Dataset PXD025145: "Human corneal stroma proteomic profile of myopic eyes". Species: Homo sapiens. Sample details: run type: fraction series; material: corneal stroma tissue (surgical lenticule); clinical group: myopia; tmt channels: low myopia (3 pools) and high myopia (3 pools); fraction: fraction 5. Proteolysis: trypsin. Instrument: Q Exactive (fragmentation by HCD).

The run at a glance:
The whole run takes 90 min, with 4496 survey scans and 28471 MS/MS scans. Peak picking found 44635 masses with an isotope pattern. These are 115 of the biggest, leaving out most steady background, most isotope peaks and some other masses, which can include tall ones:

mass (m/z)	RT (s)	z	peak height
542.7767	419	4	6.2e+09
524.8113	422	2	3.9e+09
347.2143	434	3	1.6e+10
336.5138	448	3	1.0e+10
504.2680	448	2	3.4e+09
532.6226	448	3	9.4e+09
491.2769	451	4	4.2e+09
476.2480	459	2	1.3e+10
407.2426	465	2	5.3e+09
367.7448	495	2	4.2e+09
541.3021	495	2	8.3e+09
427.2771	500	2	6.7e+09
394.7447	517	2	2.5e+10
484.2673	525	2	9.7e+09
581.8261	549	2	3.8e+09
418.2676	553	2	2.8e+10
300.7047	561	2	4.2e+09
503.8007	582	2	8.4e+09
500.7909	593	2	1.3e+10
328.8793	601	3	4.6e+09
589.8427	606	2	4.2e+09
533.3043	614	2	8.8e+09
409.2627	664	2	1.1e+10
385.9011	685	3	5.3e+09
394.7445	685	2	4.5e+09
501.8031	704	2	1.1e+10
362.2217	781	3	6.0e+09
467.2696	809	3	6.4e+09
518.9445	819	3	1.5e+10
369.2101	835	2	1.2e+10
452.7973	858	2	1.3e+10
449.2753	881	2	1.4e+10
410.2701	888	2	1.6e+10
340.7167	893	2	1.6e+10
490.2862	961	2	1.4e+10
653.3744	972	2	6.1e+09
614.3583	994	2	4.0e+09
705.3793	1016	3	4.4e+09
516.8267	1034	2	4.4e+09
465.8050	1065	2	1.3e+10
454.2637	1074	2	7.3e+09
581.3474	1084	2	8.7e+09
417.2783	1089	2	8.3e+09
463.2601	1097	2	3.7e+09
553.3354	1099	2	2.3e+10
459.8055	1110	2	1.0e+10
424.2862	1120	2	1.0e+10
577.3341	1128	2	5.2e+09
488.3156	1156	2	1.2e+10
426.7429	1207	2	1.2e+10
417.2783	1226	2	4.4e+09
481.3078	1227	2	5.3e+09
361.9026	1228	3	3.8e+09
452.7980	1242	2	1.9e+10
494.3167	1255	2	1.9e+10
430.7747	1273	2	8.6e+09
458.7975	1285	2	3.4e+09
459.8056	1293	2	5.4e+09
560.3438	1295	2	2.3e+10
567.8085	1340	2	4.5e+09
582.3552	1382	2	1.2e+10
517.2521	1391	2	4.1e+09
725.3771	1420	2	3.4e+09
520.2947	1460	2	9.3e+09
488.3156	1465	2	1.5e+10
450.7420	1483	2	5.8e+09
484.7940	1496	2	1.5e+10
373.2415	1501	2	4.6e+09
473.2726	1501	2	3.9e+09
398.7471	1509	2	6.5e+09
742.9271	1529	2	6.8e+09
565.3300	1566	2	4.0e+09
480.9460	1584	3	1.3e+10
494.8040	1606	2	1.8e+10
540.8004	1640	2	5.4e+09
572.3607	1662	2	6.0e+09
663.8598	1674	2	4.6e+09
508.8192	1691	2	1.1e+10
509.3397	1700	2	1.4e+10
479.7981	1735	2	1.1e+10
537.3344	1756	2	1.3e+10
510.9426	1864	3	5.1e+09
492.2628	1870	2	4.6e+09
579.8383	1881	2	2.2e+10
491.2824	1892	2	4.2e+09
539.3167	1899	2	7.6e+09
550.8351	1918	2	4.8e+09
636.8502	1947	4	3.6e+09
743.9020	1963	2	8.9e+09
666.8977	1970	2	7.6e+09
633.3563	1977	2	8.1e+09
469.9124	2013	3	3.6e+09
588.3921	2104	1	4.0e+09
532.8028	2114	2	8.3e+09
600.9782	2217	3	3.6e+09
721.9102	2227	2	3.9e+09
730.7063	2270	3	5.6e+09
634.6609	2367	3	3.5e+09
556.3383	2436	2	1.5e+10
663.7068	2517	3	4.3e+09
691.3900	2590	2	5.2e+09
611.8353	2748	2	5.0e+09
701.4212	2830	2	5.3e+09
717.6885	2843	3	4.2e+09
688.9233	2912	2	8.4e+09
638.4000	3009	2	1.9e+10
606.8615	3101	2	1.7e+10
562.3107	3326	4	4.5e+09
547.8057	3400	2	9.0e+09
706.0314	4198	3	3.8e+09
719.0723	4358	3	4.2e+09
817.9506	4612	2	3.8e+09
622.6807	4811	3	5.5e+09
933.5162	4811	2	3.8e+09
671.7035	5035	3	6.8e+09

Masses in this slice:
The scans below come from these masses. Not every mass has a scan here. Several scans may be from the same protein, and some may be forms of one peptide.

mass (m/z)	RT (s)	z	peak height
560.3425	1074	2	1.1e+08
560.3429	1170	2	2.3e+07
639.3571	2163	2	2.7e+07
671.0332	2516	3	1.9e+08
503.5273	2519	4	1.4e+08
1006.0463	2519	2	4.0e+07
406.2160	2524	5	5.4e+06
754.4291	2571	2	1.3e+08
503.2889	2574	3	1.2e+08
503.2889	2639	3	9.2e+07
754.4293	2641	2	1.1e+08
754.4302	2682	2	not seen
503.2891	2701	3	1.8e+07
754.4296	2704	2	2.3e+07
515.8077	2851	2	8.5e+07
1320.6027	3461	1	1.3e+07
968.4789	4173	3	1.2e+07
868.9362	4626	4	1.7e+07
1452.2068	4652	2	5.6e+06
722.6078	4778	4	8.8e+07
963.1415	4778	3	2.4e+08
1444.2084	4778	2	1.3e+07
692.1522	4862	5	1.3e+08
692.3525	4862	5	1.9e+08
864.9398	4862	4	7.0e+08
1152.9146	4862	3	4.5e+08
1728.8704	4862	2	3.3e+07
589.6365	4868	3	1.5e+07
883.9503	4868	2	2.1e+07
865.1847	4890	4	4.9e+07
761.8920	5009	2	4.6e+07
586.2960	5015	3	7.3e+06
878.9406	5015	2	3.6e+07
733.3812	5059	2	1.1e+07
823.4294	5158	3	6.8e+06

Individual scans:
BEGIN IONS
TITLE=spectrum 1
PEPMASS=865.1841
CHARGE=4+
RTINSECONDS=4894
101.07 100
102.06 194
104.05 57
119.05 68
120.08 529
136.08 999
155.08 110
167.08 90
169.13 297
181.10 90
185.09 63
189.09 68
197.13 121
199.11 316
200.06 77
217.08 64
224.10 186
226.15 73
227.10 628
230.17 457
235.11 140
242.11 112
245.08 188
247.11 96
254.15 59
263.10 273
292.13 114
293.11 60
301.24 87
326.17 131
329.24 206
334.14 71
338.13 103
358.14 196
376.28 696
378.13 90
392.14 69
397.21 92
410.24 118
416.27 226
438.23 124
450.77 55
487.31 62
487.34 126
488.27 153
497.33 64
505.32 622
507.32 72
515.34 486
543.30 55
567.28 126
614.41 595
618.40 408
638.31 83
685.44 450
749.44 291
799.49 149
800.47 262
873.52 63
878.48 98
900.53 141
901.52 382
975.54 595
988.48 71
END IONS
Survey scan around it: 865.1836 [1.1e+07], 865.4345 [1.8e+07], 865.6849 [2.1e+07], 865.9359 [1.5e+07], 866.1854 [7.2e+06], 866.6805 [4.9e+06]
Match: [+229.1629]-VSVVANTPSGPVEAFDFDEYQ[+0.9840]PEMLEK[+229.1629]
Assignment confidence: unlikely
Could also be: [+229.1629]-VSVVAN[+0.9840]TPSGPVEAFDFDEYQPEMLEK[+229.1629] [unlikely]; [+229.1629]-VSVVANTPSGPVEAFDFDEYQPEMLEK[+229.1629] isolated at M+1 [unlikely]
Fragment matches, taking the likeliest candidate: 102.06 = immonium E, 104.05 = immonium M, 120.08 = immonium F, 136.08 = immonium Y, 155.08 = int GP, 167.08 = int PS-H2O, 169.13 = int PV-CO, 181.10 = int TP-H2O, 185.09 = int PS, 197.13 = int PV, 199.11 = int TP, 217.08 = int DE-CO, 224.10 = int PSG-H2O, 227.10 = int Q[+0.9840]P, 230.17 = intact tag, 235.11 = int FD-CO, 242.11 = int PSG, 245.08 = int DE, 254.15 = int GPV, 263.10 = int FD, 293.11 = int EY, 301.24 = a(1), 326.17 = int PVE, 329.24 = b(1), 334.14 = int AFD, 358.14 = int PEM, 376.28 = y(1), 378.13 = int DFD, 392.14 = int FDE, 397.21 = int PVEA, 416.27 = b(2), 438.23 = int PSGPV, 487.31 = y(2)-H2O, 487.34 = a(3), 488.27 = y(6)++, 497.33 = b(3)-H2O, 505.32 = y(2), 515.34 = b(3), 567.28 = int PSGPVE, 614.41 = b(4), 618.40 = y(3), 685.44 = b(5), 749.44 = y(4), 799.49 = b(6), 878.48 = y(5), 900.53 = b(7), 975.54 = y(6)

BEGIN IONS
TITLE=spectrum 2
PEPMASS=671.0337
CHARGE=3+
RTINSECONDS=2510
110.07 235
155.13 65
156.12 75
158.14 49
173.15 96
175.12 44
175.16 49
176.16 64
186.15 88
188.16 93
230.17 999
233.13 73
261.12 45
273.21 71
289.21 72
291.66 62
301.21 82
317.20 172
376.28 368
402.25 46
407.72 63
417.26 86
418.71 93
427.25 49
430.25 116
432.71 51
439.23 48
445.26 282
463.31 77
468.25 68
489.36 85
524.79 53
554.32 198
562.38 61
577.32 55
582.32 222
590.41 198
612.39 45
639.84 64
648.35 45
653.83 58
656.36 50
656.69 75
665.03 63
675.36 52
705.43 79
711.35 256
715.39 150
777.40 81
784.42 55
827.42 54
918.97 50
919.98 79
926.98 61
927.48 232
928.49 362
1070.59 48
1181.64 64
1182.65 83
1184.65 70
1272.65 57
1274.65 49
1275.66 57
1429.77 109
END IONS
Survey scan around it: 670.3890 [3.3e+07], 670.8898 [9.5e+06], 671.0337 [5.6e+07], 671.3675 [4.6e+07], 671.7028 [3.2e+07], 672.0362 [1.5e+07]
Match: [+229.1629]-SQHPYVLTEDTLK[+229.1629] with a sodium ion in place of a proton (+21.982 Da); the site is not settled
Assignment confidence: probable
Fragment matches: 110.07 = immonium H, 230.17 = intact tag, 289.21 = a(1), 291.66 = b(3)++, 317.20 = b(1), 376.28 = y(1), 417.26 = a(2), 427.25 = b(2)-H2O, 445.26 = b(2), 489.36 = y(2), 554.32 = a(3), 582.32 = b(3), 590.41 = y(3), 653.83 = b(9)++, 665.03 = precursor-H2O+++, 705.43 = y(4), 711.35 = b(10)++, 715.39 = y(10)++, 1070.59 = y(7), 1429.77 = y(10)

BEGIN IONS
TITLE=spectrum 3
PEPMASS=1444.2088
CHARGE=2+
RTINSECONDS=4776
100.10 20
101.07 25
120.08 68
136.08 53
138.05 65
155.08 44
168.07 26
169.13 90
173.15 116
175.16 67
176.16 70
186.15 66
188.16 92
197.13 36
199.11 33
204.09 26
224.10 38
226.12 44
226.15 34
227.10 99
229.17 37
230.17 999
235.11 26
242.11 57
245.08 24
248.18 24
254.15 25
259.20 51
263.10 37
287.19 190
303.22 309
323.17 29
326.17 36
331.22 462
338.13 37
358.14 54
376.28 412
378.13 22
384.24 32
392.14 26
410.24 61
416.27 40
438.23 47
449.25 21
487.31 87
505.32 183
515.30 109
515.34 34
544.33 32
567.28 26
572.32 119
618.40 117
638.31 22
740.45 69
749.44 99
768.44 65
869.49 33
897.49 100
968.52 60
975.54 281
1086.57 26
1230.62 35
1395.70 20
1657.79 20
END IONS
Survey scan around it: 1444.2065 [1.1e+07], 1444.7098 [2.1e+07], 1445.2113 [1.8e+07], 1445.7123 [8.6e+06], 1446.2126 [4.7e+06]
Match: [+229.1629]-TPSGPVEAFDFDEYQPEMLEK[+229.1629]
Assignment confidence: confident
Fragment matches: 101.07 = immonium Q, 120.08 = immonium F, 136.08 = immonium Y, 155.08 = int GP, 169.13 = int PV-CO, 197.13 = int PV, 199.11 = int PE-CO, 224.10 = int PSG-H2O, 226.12 = int QP, 227.10 = int PE, 230.17 = intact tag, 235.11 = int FD-CO, 242.11 = int PSG, 245.08 = int DE, 254.15 = int GPV, 263.10 = int FD, 303.22 = a(1), 326.17 = int PVE, 331.22 = b(1), 358.14 = int PEM, 376.28 = y(1), 378.13 = int DFD, 392.14 = int FDE, 438.23 = int PSGPV, 487.31 = a(3), 505.32 = y(2), 515.30 = b(3), 544.33 = a(4), 567.28 = int PSGPVE, 572.32 = b(4), 618.40 = y(3), 740.45 = a(6), 749.44 = y(4), 768.44 = b(6), 869.49 = a(7), 897.49 = b(7), 968.52 = b(8), 975.54 = y(6), 1086.57 = y(7)-NH3, 1230.62 = b(10), 1395.70 = y(9), 1657.79 = y(11)

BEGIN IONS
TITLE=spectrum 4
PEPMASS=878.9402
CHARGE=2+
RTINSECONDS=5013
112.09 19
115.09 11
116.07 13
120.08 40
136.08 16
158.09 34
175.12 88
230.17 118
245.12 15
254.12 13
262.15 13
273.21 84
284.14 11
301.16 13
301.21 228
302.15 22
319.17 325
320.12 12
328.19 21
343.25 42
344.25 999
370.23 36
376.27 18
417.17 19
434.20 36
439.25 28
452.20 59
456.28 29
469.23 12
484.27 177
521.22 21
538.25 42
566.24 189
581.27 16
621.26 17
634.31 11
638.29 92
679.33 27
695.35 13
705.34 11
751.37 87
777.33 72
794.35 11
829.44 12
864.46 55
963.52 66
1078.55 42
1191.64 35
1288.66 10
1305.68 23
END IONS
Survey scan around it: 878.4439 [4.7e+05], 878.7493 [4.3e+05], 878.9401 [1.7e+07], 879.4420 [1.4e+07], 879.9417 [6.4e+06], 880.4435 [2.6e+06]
Match: [+229.1629]-AC[+47.9847]NLDVILGFDGSR
Assignment confidence: probable
Fragment matches: 112.09 = immonium R-NH3, 120.08 = immonium F, 158.09 = y(1)-NH3, 175.12 = y(1), 230.17 = intact tag, 245.12 = y(2)-NH3, 262.15 = y(2), 273.21 = a(1), 301.16 = y(3)-H2O, 301.21 = b(1), 302.15 = y(3)-NH3, 319.17 = y(3), 320.12 = int GFD, 328.19 = int LDV, 417.17 = y(4)-NH3, 434.20 = y(4), 452.20 = b(2), 538.25 = a(3), 566.24 = b(3), 581.27 = y(5), 621.26 = y(6)-NH3, 638.29 = y(6), 679.33 = b(4), 751.37 = y(7), 777.33 = b(5)-NH3, 794.35 = b(5), 864.46 = y(8), 963.52 = y(9), 1078.55 = y(10), 1191.64 = y(11), 1288.66 = y(12)-NH3, 1305.68 = y(12)

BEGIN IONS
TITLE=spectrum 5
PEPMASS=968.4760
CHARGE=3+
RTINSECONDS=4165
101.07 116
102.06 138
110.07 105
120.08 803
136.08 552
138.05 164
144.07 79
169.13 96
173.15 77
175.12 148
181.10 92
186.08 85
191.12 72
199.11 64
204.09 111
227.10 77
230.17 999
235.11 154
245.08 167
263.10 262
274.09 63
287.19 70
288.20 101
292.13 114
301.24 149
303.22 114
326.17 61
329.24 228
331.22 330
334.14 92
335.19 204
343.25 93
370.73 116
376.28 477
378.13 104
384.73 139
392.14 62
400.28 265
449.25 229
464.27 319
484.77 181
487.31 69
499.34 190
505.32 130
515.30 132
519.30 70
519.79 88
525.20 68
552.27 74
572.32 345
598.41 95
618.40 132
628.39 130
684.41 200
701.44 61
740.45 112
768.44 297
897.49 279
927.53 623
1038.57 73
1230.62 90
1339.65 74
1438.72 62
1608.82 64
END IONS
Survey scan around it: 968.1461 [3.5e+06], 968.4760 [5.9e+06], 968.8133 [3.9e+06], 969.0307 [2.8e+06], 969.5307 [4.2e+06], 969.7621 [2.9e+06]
Relative to scan 3, the neutral mass is about 16.00 Da heavier. Recurring here: scan 3's b(3), b(4), b(6), b(7), b(10), y(1), y(2) and y(3).
Match: [+229.1629]-TPSGPVEAFDFDEYQPEM[+15.9949]LEK[+229.1629]
Assignment confidence: likely
Could also be: [+229.1629]-TPSGPVEAFDFDEYQP[+15.9949]EMLEK[+229.1629] [unlikely]
Fragment matches, taking the likeliest candidate: 101.07 = immonium Q, 102.06 = immonium E, 120.08 = immonium F, 136.08 = immonium Y, 230.17 = intact tag, 303.22 = a(1), 326.17 = int PVE, 331.22 = b(1), 334.14 = int AFD, 376.28 = y(1), 378.13 = int DFD, 392.14 = int FDE, 400.28 = a(2), 487.31 = a(3), 505.32 = y(2), 515.30 = b(3), 525.20 = int FDFD, 572.32 = b(4), 618.40 = y(3), 701.44 = y(4)-CH4SO, 740.45 = a(6), 768.44 = b(6), 897.49 = b(7), 927.53 = y(6)-CH4SO, 1230.62 = b(10)

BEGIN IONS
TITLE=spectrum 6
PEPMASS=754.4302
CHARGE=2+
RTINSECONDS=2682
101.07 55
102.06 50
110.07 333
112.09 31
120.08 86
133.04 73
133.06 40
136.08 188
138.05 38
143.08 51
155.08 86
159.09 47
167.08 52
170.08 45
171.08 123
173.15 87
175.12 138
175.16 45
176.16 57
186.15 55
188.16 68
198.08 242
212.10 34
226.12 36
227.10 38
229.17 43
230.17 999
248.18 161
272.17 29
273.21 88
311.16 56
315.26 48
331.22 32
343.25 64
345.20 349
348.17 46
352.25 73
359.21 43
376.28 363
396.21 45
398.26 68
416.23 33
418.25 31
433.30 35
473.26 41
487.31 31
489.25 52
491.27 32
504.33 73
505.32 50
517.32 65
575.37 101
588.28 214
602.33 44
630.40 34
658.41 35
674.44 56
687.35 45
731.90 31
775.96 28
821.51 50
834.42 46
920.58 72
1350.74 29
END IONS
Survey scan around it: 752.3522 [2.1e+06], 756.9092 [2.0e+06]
Match: [+229.1629]-DQN[+0.9840]VFVAQK[+229.1629]
Assignment confidence: confident
Fragment matches: 101.07 = immonium Q, 120.08 = immonium F, 230.17 = intact tag, 345.20 = b(1), 376.28 = y(1), 473.26 = b(2), 487.31 = y(2)-NH3, 504.33 = y(2), 575.37 = y(3), 588.28 = b(3), 674.44 = y(4), 687.35 = b(4), 821.51 = y(5), 834.42 = b(5), 920.58 = y(6)

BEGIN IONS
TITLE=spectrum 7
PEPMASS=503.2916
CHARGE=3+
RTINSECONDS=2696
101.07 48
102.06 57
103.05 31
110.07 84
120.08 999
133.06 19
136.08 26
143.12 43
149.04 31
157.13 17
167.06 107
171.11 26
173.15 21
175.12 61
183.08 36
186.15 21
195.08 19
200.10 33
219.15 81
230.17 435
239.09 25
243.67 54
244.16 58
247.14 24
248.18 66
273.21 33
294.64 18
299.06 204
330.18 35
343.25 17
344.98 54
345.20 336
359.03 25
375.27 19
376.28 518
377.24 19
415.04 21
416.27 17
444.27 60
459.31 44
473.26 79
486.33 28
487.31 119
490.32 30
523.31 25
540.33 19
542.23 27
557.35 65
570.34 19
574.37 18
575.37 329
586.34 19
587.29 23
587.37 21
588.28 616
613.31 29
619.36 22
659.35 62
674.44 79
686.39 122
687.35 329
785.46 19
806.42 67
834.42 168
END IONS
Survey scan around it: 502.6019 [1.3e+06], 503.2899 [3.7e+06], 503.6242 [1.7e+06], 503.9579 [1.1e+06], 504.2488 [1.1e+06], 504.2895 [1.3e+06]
Same neutral mass as scan 6, at another charge and at about the same time. Shared peaks include scan 6's b(1), b(2), b(3), b(4), b(5), y(1), y(3) and y(4).
Match: [+229.1629]-DQN[+0.9840]VFVAQK[+229.1629]
Assignment confidence: probable
Fragment matches: 101.07 = immonium Q, 120.08 = immonium F, 143.12 = int VA-CO, 171.11 = int VA, 200.10 = int AQ, 219.15 = int VF-CO, 230.17 = intact tag, 244.16 = y(2)-NH3++, 247.14 = int VF, 345.20 = b(1), 376.28 = y(1), 473.26 = b(2), 486.33 = y(2)-H2O, 487.31 = y(2)-NH3, 575.37 = y(3), 588.28 = b(3), 659.35 = a(4), 674.44 = y(4), 687.35 = b(4), 806.42 = a(5), 834.42 = b(5)

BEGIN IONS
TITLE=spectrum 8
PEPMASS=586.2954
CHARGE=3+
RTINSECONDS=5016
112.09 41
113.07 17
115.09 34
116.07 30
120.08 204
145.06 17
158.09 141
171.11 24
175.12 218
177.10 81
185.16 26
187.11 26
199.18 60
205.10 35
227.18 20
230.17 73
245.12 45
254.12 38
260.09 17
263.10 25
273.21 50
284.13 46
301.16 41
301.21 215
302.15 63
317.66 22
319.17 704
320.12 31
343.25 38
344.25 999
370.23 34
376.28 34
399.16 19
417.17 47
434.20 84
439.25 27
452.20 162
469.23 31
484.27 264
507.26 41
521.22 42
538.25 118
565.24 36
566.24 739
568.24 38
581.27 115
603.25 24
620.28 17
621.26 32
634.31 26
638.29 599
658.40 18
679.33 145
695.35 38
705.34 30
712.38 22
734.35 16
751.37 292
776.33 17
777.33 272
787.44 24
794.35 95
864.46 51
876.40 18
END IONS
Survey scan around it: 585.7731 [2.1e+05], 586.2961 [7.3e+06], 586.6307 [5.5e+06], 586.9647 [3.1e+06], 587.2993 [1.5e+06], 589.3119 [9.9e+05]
The same neutral mass as scan 4, at another charge and at about the same time. Recurring here: that scan's b(5), y(1), y(3), y(4), y(5), y(6), y(7) and y(8).
Match: [+229.1629]-AC[+47.9847]NLDVILGFDGSR
Assignment confidence: probable
Fragment matches: 112.09 = immonium R-NH3, 120.08 = immonium F, 145.06 = int GS, 158.09 = y(1)-NH3, 171.11 = int LG, 175.12 = y(1), 177.10 = int GF-CO, 199.18 = int IL-CO, 205.10 = int GF, 227.18 = int IL, 230.17 = intact tag, 245.12 = y(2)-NH3, 260.09 = int DGS, 263.10 = int FD, 273.21 = a(1), 301.16 = y(3)-H2O, 301.21 = b(1), 302.15 = y(3)-NH3, 319.17 = y(3), 320.12 = int GFD, 417.17 = y(4)-NH3, 434.20 = y(4), 452.20 = b(2), 538.25 = a(3), 566.24 = b(3), 581.27 = y(5), 620.28 = y(6)-H2O, 621.26 = y(6)-NH3, 638.29 = y(6), 679.33 = b(4), 734.35 = y(7)-NH3, 751.37 = y(7), 777.33 = b(5)-NH3, 794.35 = b(5), 864.46 = y(8), 876.40 = b(6)-NH3

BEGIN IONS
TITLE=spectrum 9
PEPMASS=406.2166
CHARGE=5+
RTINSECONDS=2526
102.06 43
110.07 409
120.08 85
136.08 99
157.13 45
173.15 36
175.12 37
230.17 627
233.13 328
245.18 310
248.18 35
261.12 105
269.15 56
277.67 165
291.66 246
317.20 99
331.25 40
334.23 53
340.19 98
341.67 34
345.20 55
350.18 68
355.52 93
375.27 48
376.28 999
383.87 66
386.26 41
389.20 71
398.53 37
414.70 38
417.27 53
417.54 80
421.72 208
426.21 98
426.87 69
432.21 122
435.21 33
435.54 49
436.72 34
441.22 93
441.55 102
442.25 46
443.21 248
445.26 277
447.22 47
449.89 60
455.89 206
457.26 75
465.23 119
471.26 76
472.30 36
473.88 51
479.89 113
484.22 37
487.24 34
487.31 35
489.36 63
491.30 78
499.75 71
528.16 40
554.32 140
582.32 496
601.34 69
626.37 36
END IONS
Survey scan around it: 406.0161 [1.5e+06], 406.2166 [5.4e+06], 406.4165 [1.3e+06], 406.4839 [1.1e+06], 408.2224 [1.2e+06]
Against scan 2, the neutral mass is about 15.97 Da heavier. Shared peaks include that scan's b(1), b(2), b(3), b(3)++, y(1) and y(2).
Match: [+229.1629]-SQHPYVLTEDTLK[+229.1629] + a calcium ion in place of two protons (+37.947 Da) (site open)
Assignment confidence: probable
Fragment matches: 102.06 = immonium E, 110.07 = immonium H, 136.08 = immonium Y, 230.17 = intact tag, 233.13 = int PY-CO, 245.18 = y(2)++, 261.12 = int PY, 291.66 = b(3)++, 317.20 = b(1), 340.19 = b(4)++, 376.28 = y(1), 417.27 = a(2), 421.72 = b(5)++, 436.72 = y(5)++, 445.26 = b(2), 471.26 = b(6)++, 487.24 = y(6)++, 489.36 = y(2), 554.32 = a(3), 582.32 = b(3)

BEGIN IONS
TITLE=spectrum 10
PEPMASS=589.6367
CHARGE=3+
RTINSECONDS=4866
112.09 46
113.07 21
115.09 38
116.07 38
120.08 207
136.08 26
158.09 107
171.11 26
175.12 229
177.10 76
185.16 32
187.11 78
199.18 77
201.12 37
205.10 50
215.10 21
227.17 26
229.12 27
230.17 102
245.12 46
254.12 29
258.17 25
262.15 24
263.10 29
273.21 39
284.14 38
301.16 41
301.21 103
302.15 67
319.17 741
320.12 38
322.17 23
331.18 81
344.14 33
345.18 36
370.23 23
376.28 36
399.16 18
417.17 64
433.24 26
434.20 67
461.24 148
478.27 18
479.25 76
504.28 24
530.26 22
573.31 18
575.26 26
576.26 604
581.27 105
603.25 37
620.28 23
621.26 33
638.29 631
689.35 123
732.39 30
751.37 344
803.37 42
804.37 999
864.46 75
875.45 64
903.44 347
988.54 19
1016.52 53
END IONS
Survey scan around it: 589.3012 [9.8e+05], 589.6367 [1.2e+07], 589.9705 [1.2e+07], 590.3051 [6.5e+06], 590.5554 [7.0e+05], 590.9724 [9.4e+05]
Compared with scan 4, this peptide measures about 10.02 Da heavier. The peaks in common include scan 4's y(1), y(2), y(3), y(4), y(5), y(6), y(7) and y(8). Shifted by that mass: scan 4's b(3) to 576.26, b(4) to 689.35, b(5) to 804.37.
Match: [+229.1629]-AC[+57.0215]N[+0.9840]LDVILGFDGSR
Assignment confidence: confident
Fragment matches: 112.09 = immonium R-NH3, 120.08 = immonium F, 158.09 = y(1)-NH3, 171.11 = int LG, 175.12 = y(1), 177.10 = int GF-CO, 187.11 = int DV-CO, 199.18 = int IL-CO, 201.12 = int N[+0.9840]L-CO, 205.10 = int GF, 215.10 = int DV, 227.17 = int IL, 229.12 = int N[+0.9840]L, 230.17 = intact tag, 245.12 = y(2)-NH3, 262.15 = y(2), 263.10 = int FD, 273.21 = a(1), 301.16 = y(3)-H2O, 301.21 = b(1), 302.15 = y(3)-NH3, 319.17 = y(3), 320.12 = int GFD, 344.14 = int N[+0.9840]LD, 417.17 = y(4)-NH3, 433.24 = a(2), 434.20 = y(4), 461.24 = b(2), 576.26 = b(3), 581.27 = y(5), 620.28 = y(6)-H2O, 621.26 = y(6)-NH3, 638.29 = y(6), 689.35 = b(4), 751.37 = y(7), 804.37 = b(5), 864.46 = y(8), 875.45 = a(6), 903.44 = b(6), 988.54 = a(7), 1016.52 = b(7)

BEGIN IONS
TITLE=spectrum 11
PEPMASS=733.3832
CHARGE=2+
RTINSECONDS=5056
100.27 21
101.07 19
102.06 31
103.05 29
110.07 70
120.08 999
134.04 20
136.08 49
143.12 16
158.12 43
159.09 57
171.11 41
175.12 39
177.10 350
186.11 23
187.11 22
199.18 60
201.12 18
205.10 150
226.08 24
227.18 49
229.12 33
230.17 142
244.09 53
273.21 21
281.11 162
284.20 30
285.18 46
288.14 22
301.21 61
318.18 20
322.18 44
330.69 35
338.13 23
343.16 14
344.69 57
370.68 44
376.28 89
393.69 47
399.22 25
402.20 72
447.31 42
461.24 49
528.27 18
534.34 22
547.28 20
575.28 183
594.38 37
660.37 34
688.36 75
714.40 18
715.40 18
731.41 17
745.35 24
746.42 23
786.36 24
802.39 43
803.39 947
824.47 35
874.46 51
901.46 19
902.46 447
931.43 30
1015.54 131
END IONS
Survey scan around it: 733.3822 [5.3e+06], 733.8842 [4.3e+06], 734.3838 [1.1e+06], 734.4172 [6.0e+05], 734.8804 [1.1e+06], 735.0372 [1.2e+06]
Match: [+229.1629]-AC[+57.0215]NLDVILGFD
Assignment confidence: confident
Fragment matches: 120.08 = immonium F, 134.04 = y(1), 143.12 = int LG-CO, 171.11 = int LG, 177.10 = int GF-CO, 199.18 = int IL-CO, 201.12 = int LD-CO, 205.10 = int GF, 227.18 = int IL, 229.12 = int LD, 230.17 = intact tag, 273.21 = a(1), 281.11 = y(2), 284.20 = int ILG, 301.21 = b(1), 318.18 = int LGF, 338.13 = y(3), 343.16 = int NLD, 461.24 = b(2), 547.28 = a(3), 575.28 = b(3), 660.37 = a(4), 688.36 = b(4), 786.36 = b(5)-NH3, 803.39 = b(5), 874.46 = a(6), 902.46 = b(6), 1015.54 = b(7)

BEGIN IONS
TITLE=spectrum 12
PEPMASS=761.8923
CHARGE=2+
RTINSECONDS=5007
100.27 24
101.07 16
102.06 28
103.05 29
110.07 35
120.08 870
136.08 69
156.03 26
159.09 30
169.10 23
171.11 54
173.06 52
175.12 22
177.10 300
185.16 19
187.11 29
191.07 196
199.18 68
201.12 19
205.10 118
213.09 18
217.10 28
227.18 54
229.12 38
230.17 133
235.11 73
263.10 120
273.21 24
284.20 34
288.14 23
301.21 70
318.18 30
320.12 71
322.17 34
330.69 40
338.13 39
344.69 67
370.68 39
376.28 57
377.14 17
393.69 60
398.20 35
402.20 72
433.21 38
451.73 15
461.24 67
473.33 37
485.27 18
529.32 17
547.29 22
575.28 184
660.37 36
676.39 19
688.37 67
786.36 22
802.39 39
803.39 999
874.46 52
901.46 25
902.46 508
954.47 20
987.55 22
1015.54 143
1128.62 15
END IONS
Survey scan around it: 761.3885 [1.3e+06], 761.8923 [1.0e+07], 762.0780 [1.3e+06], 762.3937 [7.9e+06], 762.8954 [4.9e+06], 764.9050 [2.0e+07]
Relative to scan 11, the neutral mass is about 57.02 Da heavier. Recurring here: scan 11's b(1), b(2), b(3), b(4), b(5), b(6) and b(7). Moved by the same mass: that scan's y(1) to 191.07 (y(2) here), y(2) to 338.13 (y(3) here).
Match: [+229.1629]-AC[+57.0215]NLDVILGFDG
Assignment confidence: confident
Fragment matches: 120.08 = immonium F, 171.11 = int LG, 173.06 = y(2)-H2O, 177.10 = int GF-CO, 191.07 = y(2), 199.18 = int IL-CO, 201.12 = int LD-CO, 205.10 = int GF, 227.18 = int IL, 229.12 = int LD, 230.17 = intact tag, 235.11 = int FD-CO, 263.10 = int FD, 273.21 = a(1), 284.20 = int ILG, 301.21 = b(1), 318.18 = int LGF, 320.12 = y(3)-H2O, 338.13 = y(3), 377.14 = y(4)-H2O, 433.21 = int LGFD, 461.24 = b(2), 547.29 = a(3), 575.28 = b(3), 660.37 = a(4), 688.37 = b(4), 786.36 = b(5)-NH3, 803.39 = b(5), 874.46 = a(6), 902.46 = b(6), 987.55 = a(7), 1015.54 = b(7), 1128.62 = b(8)

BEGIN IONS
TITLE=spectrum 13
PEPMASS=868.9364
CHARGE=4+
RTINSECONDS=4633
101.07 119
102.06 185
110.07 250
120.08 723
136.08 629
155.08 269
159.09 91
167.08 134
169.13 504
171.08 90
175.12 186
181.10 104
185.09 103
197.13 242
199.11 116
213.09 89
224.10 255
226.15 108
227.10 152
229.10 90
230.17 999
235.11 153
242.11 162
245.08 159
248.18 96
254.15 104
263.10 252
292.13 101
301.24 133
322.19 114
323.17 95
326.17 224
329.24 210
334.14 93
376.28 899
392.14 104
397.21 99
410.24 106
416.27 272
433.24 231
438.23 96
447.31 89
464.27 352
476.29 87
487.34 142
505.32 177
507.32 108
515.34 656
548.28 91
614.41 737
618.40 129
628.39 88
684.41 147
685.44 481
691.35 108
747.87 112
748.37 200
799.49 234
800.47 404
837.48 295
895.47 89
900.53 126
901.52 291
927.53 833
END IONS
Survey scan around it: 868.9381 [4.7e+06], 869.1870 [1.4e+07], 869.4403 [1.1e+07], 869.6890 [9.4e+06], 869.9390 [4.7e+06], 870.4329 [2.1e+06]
Match: [+229.1629]-VSVVANTPSGPVEAFDFDEYQPEM[+15.9949]LEK[+229.1629]
Assignment confidence: unlikely
Fragment matches: 101.07 = immonium Q, 102.06 = immonium E, 120.08 = immonium F, 136.08 = immonium Y, 224.10 = int PSG-H2O, 230.17 = intact tag, 242.11 = int PSG, 254.15 = int GPV, 301.24 = a(1), 326.17 = int PVE, 329.24 = b(1), 334.14 = int AFD, 376.28 = y(1), 392.14 = int FDE, 397.21 = int PVEA, 416.27 = b(2), 438.23 = int PSGPV, 487.34 = a(3), 505.32 = y(2), 515.34 = b(3), 614.41 = b(4), 618.40 = y(3), 685.44 = b(5), 799.49 = b(6), 900.53 = b(7), 927.53 = y(6)-CH4SO

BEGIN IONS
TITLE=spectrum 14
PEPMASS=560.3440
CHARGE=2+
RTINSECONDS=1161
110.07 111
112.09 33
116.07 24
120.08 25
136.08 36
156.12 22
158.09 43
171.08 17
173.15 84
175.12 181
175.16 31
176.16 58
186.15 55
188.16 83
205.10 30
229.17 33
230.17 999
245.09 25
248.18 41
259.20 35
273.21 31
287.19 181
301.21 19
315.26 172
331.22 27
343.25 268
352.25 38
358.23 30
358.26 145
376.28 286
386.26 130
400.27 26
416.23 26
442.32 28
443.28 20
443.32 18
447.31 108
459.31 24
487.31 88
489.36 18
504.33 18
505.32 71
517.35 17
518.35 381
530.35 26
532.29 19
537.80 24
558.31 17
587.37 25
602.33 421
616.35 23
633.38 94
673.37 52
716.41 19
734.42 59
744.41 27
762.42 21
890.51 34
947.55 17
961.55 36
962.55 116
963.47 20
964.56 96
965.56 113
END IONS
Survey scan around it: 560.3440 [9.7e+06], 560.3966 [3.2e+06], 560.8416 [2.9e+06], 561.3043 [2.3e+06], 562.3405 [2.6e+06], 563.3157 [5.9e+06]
Match: [+229.1629]-GVTDAAK[+229.1629]
Assignment confidence: confident
Fragment matches: 230.17 = intact tag, 259.20 = a(1), 287.19 = b(1), 358.26 = a(2), 376.28 = y(1), 386.26 = b(2), 447.31 = y(2), 459.31 = a(3), 487.31 = b(3), 518.35 = y(3), 602.33 = b(4), 616.35 = y(4)-NH3, 633.38 = y(4), 673.37 = b(5), 716.41 = y(5)-H2O, 734.42 = y(5), 744.41 = b(6)

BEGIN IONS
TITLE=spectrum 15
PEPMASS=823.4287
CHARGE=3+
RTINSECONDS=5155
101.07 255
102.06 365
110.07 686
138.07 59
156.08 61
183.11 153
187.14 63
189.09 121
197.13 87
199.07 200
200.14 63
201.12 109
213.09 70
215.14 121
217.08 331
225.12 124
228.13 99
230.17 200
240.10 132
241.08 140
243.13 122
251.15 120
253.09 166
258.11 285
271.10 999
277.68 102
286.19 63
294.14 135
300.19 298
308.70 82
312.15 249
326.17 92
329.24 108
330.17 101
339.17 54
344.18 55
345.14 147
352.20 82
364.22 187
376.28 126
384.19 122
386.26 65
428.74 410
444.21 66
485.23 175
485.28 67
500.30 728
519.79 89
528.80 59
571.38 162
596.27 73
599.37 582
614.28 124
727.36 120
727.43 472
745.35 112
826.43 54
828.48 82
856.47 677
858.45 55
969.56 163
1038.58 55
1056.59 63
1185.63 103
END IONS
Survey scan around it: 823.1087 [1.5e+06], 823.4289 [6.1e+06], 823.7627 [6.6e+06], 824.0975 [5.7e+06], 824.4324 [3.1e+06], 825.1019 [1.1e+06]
Match: [+229.1629]-VGNVQELSELSEQVLETLHD
Assignment confidence: confident
Fragment matches: 101.07 = immonium Q, 102.06 = immonium E, 110.07 = immonium H, 183.11 = int LS-H2O, 187.14 = int TL-CO, 189.09 = int SE-CO, 197.13 = int TL-H2O, 199.07 = int SE-H2O, 200.14 = int VQ-CO, 201.12 = int LS, 215.14 = int TL, 217.08 = int SE, 225.12 = int EL-H2O, 228.13 = int VQ, 230.17 = intact tag, 240.10 = int QE-H2O, 243.13 = int EL, 251.15 = int LH, 253.09 = y(2)-H2O, 258.11 = int QE, 271.10 = y(2), 312.15 = int ELS-H2O, 326.17 = int LET-H2O, 329.24 = b(1), 330.17 = int ELS, 344.18 = int LET, 345.14 = int SEQ, 352.20 = int TLH, 384.19 = y(3), 386.26 = b(2), 444.21 = int SEQV, 485.23 = y(4), 500.30 = b(3), 571.38 = a(4), 596.27 = y(5)-H2O, 599.37 = b(4), 614.28 = y(5), 727.36 = y(6), 727.43 = b(5), 826.43 = y(7), 828.48 = a(6), 856.47 = b(6), 969.56 = b(7), 1038.58 = b(8)-H2O, 1056.59 = b(8), 1185.63 = b(9)

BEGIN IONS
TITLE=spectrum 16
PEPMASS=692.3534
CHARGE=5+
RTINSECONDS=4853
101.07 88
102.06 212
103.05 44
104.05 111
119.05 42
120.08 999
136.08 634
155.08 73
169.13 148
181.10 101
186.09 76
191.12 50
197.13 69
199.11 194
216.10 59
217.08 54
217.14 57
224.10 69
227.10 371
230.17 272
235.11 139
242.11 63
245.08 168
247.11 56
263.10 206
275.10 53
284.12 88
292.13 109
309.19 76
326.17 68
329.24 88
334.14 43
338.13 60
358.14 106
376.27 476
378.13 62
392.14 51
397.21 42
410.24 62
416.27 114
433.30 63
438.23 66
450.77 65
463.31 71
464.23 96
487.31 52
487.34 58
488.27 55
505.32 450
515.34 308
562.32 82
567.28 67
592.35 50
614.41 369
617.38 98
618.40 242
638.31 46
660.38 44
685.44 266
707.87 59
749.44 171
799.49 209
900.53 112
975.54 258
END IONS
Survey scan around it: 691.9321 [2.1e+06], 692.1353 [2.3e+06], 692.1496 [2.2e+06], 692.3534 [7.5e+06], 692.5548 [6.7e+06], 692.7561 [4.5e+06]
Match: [+229.1629]-VSVVANTPSGPVEAFDFDEYQPEMLEK[+229.1629] isolated at M+1
Assignment confidence: probable
Fragment matches: 101.07 = immonium Q, 102.06 = immonium E, 104.05 = immonium M, 120.08 = immonium F, 136.08 = immonium Y, 155.08 = int GP, 169.13 = int PV-CO, 181.10 = int TP-H2O, 186.09 = int AN, 197.13 = int PV, 199.11 = int TP, 216.10 = int NT, 217.08 = int DE-CO, 224.10 = int PSG-H2O, 227.10 = int PE, 230.17 = intact tag, 235.11 = int FD-CO, 242.11 = int PSG, 245.08 = int DE, 263.10 = int FD, 292.13 = int YQ, 326.17 = int PVE, 329.24 = b(1), 334.14 = int AFD, 358.14 = int PEM, 376.27 = y(1), 378.13 = int DFD, 392.14 = int FDE, 397.21 = int PVEA, 416.27 = b(2), 438.23 = int PSGPV, 487.31 = y(2)-H2O, 487.34 = a(3), 488.27 = y(6)++, 505.32 = y(2), 515.34 = b(3), 567.28 = int PSGPVE, 614.41 = b(4), 618.40 = y(3), 685.44 = b(5), 749.44 = y(4), 799.49 = b(6), 900.53 = b(7), 975.54 = y(6)

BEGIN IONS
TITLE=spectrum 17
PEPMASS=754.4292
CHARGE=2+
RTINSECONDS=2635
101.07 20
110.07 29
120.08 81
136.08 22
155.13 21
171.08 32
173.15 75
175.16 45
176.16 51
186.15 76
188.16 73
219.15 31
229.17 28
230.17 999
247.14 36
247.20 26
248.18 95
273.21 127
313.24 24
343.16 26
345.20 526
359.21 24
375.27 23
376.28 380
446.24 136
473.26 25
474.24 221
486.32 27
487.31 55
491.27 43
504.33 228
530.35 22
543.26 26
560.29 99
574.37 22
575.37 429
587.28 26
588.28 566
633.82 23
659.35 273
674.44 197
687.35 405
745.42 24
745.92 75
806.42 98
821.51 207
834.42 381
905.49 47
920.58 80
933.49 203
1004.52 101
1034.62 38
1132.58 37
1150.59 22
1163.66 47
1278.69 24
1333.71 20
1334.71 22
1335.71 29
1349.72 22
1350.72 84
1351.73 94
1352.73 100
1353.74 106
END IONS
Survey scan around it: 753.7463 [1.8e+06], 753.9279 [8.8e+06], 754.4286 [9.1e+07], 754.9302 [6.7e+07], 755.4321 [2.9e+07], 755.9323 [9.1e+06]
Same precursor as scan 6. A modification may sit on another residue here, which would move the fragments between the two sites. Recurring here: that scan's b(4), b(5), y(1), y(2), y(3), y(4), y(5) and y(6).
Match: [+229.1629]-DQ[+0.9840]NVFVAQK[+229.1629]
Assignment confidence: confident
Fragment matches: 101.07 = immonium Q, 120.08 = immonium F, 219.15 = int VF-CO, 230.17 = intact tag, 247.14 = int VF, 343.16 = int Q[+0.9840]NV, 345.20 = b(1), 376.28 = y(1), 446.24 = a(2), 474.24 = b(2), 486.32 = y(2)-H2O, 487.31 = y(2)-NH3, 504.33 = y(2), 560.29 = a(3), 575.37 = y(3), 588.28 = b(3), 659.35 = a(4), 674.44 = y(4), 687.35 = b(4), 745.42 = precursor-H2O++, 745.92 = precursor-NH3++, 806.42 = a(5), 821.51 = y(5), 834.42 = b(5), 905.49 = a(6), 920.58 = y(6), 933.49 = b(6), 1004.52 = b(7), 1034.62 = y(7), 1132.58 = b(8), 1163.66 = y(8)

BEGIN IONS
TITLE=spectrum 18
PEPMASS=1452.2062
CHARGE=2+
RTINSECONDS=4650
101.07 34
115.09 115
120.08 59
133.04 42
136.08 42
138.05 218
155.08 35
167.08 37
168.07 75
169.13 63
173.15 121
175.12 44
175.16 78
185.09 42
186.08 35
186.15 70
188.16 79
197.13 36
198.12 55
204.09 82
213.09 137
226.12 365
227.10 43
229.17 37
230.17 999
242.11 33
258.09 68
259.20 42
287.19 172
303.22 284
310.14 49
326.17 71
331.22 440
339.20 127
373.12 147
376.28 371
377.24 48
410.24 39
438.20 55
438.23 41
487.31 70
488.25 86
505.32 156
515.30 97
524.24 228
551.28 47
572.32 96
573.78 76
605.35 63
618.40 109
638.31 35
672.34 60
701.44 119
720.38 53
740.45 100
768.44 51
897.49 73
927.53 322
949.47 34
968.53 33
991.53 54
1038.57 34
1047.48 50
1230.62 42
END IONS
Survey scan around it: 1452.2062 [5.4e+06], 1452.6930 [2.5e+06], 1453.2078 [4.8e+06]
Against scan 3, this peptide measures about 15.99 Da heavier. Shared peaks include scan 3's b(4), b(6), b(7), b(8), b(10), y(1), y(2) and y(3). Shifted by that mass: that scan's y(6) to 991.53.
Match: [+229.1629]-TPSGPVEAFDFDEYQPEM[+15.9949]LEK[+229.1629]
Assignment confidence: likely
Could also be: [+229.1629]-TPSGPVEAFDFDEYQP[+15.9949]EMLEK[+229.1629] [unlikely]
Fragment matches, taking the likeliest candidate: 101.07 = immonium Q, 120.08 = immonium F, 136.08 = immonium Y, 230.17 = intact tag, 242.11 = int PSG, 303.22 = a(1), 326.17 = int PVE, 331.22 = b(1), 376.28 = y(1), 438.23 = int PSGPV, 487.31 = a(3), 505.32 = y(2), 515.30 = b(3), 572.32 = b(4), 618.40 = y(3), 701.44 = y(4)-CH4SO, 740.45 = a(6), 768.44 = b(6), 897.49 = b(7), 927.53 = y(6)-CH4SO, 968.53 = b(8), 991.53 = y(6), 1230.62 = b(10)

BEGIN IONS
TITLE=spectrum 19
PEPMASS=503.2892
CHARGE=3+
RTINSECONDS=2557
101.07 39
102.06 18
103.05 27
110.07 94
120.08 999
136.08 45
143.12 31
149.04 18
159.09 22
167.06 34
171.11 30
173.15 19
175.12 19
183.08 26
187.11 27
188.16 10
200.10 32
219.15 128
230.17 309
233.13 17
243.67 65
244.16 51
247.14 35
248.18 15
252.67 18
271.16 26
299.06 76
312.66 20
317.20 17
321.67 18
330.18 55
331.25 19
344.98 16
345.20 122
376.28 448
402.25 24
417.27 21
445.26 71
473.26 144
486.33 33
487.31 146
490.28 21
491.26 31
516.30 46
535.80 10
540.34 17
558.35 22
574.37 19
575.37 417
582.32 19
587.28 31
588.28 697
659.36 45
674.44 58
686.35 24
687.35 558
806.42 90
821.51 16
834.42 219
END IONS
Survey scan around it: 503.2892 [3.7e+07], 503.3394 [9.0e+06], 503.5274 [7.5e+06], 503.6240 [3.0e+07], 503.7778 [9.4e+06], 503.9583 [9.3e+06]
Same neutral mass as scan 6, in a different charge state, but 2 min earlier. The peaks in common include that scan's b(2), b(3), b(4), b(5), y(1), y(3), y(4) and y(5).
Match: [+229.1629]-DQN[+0.9840]VFVAQK[+229.1629]
Assignment confidence: confident
Fragment matches: 101.07 = immonium Q, 120.08 = immonium F, 143.12 = int VA-CO, 171.11 = int VA, 200.10 = int AQ, 219.15 = int VF-CO, 230.17 = intact tag, 244.16 = y(2)-NH3++, 247.14 = int VF, 252.67 = y(2)++, 317.20 = a(1), 345.20 = b(1), 376.28 = y(1), 445.26 = a(2), 473.26 = b(2), 486.33 = y(2)-H2O, 487.31 = y(2)-NH3, 558.35 = y(3)-NH3, 575.37 = y(3), 588.28 = b(3), 659.36 = a(4), 674.44 = y(4), 687.35 = b(4), 806.42 = a(5), 821.51 = y(5), 834.42 = b(5)

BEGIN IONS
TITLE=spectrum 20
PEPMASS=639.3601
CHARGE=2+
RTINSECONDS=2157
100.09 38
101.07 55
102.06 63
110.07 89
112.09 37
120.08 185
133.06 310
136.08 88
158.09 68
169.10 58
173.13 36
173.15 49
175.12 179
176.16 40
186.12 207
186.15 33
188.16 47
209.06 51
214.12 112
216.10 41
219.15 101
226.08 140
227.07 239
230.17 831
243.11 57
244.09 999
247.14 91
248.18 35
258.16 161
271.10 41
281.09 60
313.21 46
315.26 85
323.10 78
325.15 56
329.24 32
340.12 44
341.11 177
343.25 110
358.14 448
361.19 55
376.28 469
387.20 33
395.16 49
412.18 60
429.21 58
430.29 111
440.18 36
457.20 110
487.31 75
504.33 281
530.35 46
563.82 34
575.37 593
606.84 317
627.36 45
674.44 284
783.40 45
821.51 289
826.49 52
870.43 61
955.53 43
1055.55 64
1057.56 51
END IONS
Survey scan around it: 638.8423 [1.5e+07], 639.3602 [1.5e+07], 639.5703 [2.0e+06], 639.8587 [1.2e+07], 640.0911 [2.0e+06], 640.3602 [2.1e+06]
Against scan 17, this peptide measures about 230.14 Da lighter. The peaks in common include scan 17's y(1), y(2), y(3), y(4) and y(5). Shifted by that mass: that scan's b(3) to 358.14, b(4) to 457.20.
Match: DQNVFVAQK[+229.1629]
Assignment confidence: probable
Fragment matches: 101.07 = immonium Q, 120.08 = immonium F, 186.12 = int NV-CO, 214.12 = int NV, 216.10 = a(2), 219.15 = int VF-CO, 226.08 = b(2)-H2O, 227.07 = b(2)-NH3, 230.17 = intact tag, 243.11 = int QN, 244.09 = b(2), 247.14 = int VF, 340.12 = b(3)-H2O, 341.11 = b(3)-NH3, 358.14 = b(3), 361.19 = int NVF, 376.28 = y(1), 429.21 = a(4), 440.18 = b(4)-NH3, 457.20 = b(4), 487.31 = y(2)-NH3, 504.33 = y(2), 575.37 = y(3), 674.44 = y(4), 821.51 = y(5)

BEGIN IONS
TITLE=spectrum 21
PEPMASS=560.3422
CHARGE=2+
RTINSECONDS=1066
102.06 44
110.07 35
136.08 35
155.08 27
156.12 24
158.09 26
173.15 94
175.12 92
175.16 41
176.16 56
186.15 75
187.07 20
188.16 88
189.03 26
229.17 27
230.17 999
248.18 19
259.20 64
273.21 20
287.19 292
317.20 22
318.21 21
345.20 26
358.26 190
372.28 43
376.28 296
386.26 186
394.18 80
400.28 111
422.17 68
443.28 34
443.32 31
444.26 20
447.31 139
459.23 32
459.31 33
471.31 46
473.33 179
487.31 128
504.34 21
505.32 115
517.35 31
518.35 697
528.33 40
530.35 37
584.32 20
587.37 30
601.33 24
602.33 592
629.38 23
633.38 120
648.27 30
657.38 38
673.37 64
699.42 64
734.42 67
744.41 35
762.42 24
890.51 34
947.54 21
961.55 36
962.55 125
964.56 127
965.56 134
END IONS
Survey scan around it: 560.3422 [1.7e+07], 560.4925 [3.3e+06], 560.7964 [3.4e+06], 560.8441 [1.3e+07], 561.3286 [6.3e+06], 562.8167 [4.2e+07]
The same precursor as scan 14, but 2 min earlier. Shared peaks include that scan's b(4), b(5), b(6), y(1), y(2), y(3), y(4) and y(5).
Match: [+229.1629]-GVTDAAK[+229.1629]
Assignment confidence: confident
Fragment matches: 187.07 = int DA, 230.17 = intact tag, 259.20 = a(1), 287.19 = b(1), 358.26 = a(2), 376.28 = y(1), 386.26 = b(2), 447.31 = y(2), 459.31 = a(3), 487.31 = b(3), 518.35 = y(3), 584.32 = b(4)-H2O, 602.33 = b(4), 633.38 = y(4), 673.37 = b(5), 734.42 = y(5), 744.41 = b(6)

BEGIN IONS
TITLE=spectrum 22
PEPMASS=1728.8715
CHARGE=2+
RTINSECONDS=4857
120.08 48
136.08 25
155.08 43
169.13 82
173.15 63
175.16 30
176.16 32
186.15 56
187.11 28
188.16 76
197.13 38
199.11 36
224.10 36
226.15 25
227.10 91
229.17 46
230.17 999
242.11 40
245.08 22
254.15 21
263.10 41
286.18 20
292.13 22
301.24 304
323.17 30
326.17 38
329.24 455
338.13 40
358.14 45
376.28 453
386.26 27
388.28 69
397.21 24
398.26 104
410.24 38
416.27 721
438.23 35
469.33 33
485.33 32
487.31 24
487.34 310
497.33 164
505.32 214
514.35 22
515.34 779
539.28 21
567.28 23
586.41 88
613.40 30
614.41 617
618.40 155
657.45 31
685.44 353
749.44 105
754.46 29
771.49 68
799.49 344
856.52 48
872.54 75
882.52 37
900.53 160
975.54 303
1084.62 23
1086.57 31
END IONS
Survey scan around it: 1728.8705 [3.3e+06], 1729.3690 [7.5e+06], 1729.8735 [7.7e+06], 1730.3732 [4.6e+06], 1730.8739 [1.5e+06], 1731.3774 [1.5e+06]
Against scan 3, the neutral mass is about 569.33 Da heavier. Recurring here: that scan's y(1), y(2), y(3), y(4) and y(6). Moved by the same mass: scan 3's b(1) to 900.53 (b(7) here), b(3) to 1084.62 (b(9) here).
Match: [+229.1629]-VSVVANTPSGPVEAFDFDEYQPEMLEK[+229.1629]
Assignment confidence: confident
Fragment matches: 120.08 = immonium F, 136.08 = immonium Y, 155.08 = int GP, 169.13 = int PV-CO, 187.11 = int SV, 197.13 = int PV, 199.11 = int TP, 224.10 = int PSG-H2O, 227.10 = int PE, 230.17 = intact tag, 242.11 = int PSG, 245.08 = int DE, 254.15 = int GPV, 263.10 = int FD, 286.18 = int SVV, 292.13 = int YQ, 301.24 = a(1), 326.17 = int PVE, 329.24 = b(1), 358.14 = int PEM, 376.28 = y(1), 388.28 = a(2), 397.21 = int PVEA, 398.26 = b(2)-H2O, 416.27 = b(2), 438.23 = int PSGPV, 487.31 = y(2)-H2O, 487.34 = a(3), 497.33 = b(3)-H2O, 505.32 = y(2), 515.34 = b(3), 567.28 = int PSGPVE, 586.41 = a(4), 614.41 = b(4), 618.40 = y(3), 657.45 = a(5), 685.44 = b(5), 749.44 = y(4), 771.49 = a(6), 799.49 = b(6), 872.54 = a(7), 882.52 = b(7)-H2O, 900.53 = b(7), 975.54 = y(6), 1084.62 = b(9), 1086.57 = y(7)-NH3

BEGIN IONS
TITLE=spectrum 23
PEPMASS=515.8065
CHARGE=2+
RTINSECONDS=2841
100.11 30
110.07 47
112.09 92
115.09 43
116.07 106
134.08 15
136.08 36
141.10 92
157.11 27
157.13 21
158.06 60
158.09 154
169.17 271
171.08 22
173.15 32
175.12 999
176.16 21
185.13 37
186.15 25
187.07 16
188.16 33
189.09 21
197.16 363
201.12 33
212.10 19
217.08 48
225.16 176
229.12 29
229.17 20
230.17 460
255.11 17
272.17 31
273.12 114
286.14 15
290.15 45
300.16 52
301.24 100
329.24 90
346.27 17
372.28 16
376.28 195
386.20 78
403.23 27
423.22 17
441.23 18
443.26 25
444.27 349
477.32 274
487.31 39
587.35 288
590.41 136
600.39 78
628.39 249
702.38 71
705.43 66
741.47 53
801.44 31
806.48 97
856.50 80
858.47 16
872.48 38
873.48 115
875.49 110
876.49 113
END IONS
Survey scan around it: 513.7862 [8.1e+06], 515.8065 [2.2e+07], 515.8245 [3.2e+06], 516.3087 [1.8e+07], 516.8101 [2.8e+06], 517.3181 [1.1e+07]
Match: [+229.1629]-VDAILN[+0.9840]R
Assignment confidence: confident
Fragment matches: 112.09 = immonium R-NH3, 157.11 = y(1)-H2O, 157.13 = int AI-CO, 158.09 = y(1)-NH3, 175.12 = y(1), 185.13 = int AI, 187.07 = int DA, 201.12 = int LN[+0.9840]-CO, 229.12 = int LN[+0.9840], 230.17 = intact tag, 273.12 = y(2)-NH3, 290.15 = y(2), 300.16 = int DAI, 301.24 = a(1), 329.24 = b(1), 386.20 = y(3)-NH3, 403.23 = y(3), 444.27 = b(2), 487.31 = a(3), 587.35 = y(5), 600.39 = a(4), 628.39 = b(4), 702.38 = y(6), 741.47 = b(5), 856.50 = b(6)

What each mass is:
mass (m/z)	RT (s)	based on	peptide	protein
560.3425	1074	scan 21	[+229.1629]-GVTDAAK[+229.1629]	COL6A3
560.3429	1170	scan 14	[+229.1629]-GVTDAAK[+229.1629]	COL6A3
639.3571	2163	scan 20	DQNVFVAQK[+229.1629]	COL6A3
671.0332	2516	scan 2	[+229.1629]-SQHPYVLTEDTLK[+229.1629] with a sodium ion in place of a proton (+21.982 Da); the site is not settled	COL6A3
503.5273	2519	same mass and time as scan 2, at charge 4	[+229.1629]-SQHPYVLTEDTLK[+229.1629] + a sodium ion in place of a proton (+21.982 Da) (site open)	COL6A3
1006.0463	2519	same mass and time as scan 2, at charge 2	[+229.1629]-SQHPYVLTEDTLK[+229.1629] with a sodium ion in place of a proton (+21.982 Da) (unlocalised)	COL6A3
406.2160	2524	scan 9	[+229.1629]-SQHPYVLTEDTLK[+229.1629], carrying a calcium ion in place of two protons (+37.947 Da) at an undetermined site	COL6A3
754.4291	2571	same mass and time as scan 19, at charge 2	[+229.1629]-DQN[+0.9840]VFVAQK[+229.1629]	COL6A3
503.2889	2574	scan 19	[+229.1629]-DQN[+0.9840]VFVAQK[+229.1629]	COL6A3
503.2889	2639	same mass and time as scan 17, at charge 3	[+229.1629]-DQ[+0.9840]NVFVAQK[+229.1629]	COL6A3
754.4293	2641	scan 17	[+229.1629]-DQ[+0.9840]NVFVAQK[+229.1629]	COL6A3
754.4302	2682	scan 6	[+229.1629]-DQN[+0.9840]VFVAQK[+229.1629]	COL6A3
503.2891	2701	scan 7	[+229.1629]-DQN[+0.9840]VFVAQK[+229.1629]	COL6A3
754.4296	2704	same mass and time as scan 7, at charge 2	[+229.1629]-DQN[+0.9840]VFVAQK[+229.1629]	COL6A3
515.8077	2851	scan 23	[+229.1629]-VDAILN[+0.9840]R	COL6A3
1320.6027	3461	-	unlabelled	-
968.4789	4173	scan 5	[+229.1629]-TPSGPVEAFDFDEYQPEM[+15.9949]LEK[+229.1629] (site uncertain)	COL6A3
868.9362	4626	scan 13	[+229.1629]-VSVVANTPSGPVEAFDFDEYQPEM[+15.9949]LEK[+229.1629] (only a guess)	COL6A3, if the peptide is right
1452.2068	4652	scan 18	[+229.1629]-TPSGPVEAFDFDEYQPEM[+15.9949]LEK[+229.1629] (site uncertain)	COL6A3
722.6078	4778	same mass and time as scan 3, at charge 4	[+229.1629]-TPSGPVEAFDFDEYQPEMLEK[+229.1629]	COL6A3
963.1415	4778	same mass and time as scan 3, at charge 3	[+229.1629]-TPSGPVEAFDFDEYQPEMLEK[+229.1629]	COL6A3
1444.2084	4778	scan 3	[+229.1629]-TPSGPVEAFDFDEYQPEMLEK[+229.1629]	COL6A3
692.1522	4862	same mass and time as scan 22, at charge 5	[+229.1629]-VSVVANTPSGPVEAFDFDEYQPEMLEK[+229.1629]	COL6A3
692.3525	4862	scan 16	[+229.1629]-VSVVANTPSGPVEAFDFDEYQPEMLEK[+229.1629] isolated at M+1	COL6A3
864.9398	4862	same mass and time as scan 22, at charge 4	[+229.1629]-VSVVANTPSGPVEAFDFDEYQPEMLEK[+229.1629]	COL6A3
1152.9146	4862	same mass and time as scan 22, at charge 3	[+229.1629]-VSVVANTPSGPVEAFDFDEYQPEMLEK[+229.1629]	COL6A3
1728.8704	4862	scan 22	[+229.1629]-VSVVANTPSGPVEAFDFDEYQPEMLEK[+229.1629]	COL6A3
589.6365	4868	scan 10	[+229.1629]-AC[+57.0215]N[+0.9840]LDVILGFDGSR	COL6A3
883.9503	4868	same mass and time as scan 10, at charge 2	[+229.1629]-AC[+57.0215]N[+0.9840]LDVILGFDGSR	COL6A3
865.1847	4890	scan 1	[+229.1629]-VSVVANTPSGPVEAFDFDEYQ[+0.9840]PEMLEK[+229.1629] (only a guess)	COL6A3, if the peptide is right
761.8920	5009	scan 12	[+229.1629]-AC[+57.0215]NLDVILGFDG	COL6A3
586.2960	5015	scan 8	[+229.1629]-AC[+47.9847]NLDVILGFDGSR	COL6A3
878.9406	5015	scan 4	[+229.1629]-AC[+47.9847]NLDVILGFDGSR	COL6A3
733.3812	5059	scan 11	[+229.1629]-AC[+57.0215]NLDVILGFD	COL6A3
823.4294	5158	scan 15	[+229.1629]-VGNVQELSELSEQVLETLHD	COL6A3

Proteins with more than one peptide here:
- Scans 2, 3, 4, 5, 6, 7, 8, 9, 10, 11, 12, 14, 15, 16, 17, 18, 19, 20, 21, 22 and 23: 10 peptides of Collagen alpha-3(VI) chain (COL6A3, P12111). These scans cover residues 1799-1818, 1827-1856, 1862-1868, 1887-1913 and 1919-1931 of its 3177 residues. Scans 1 and 13 may belong here too.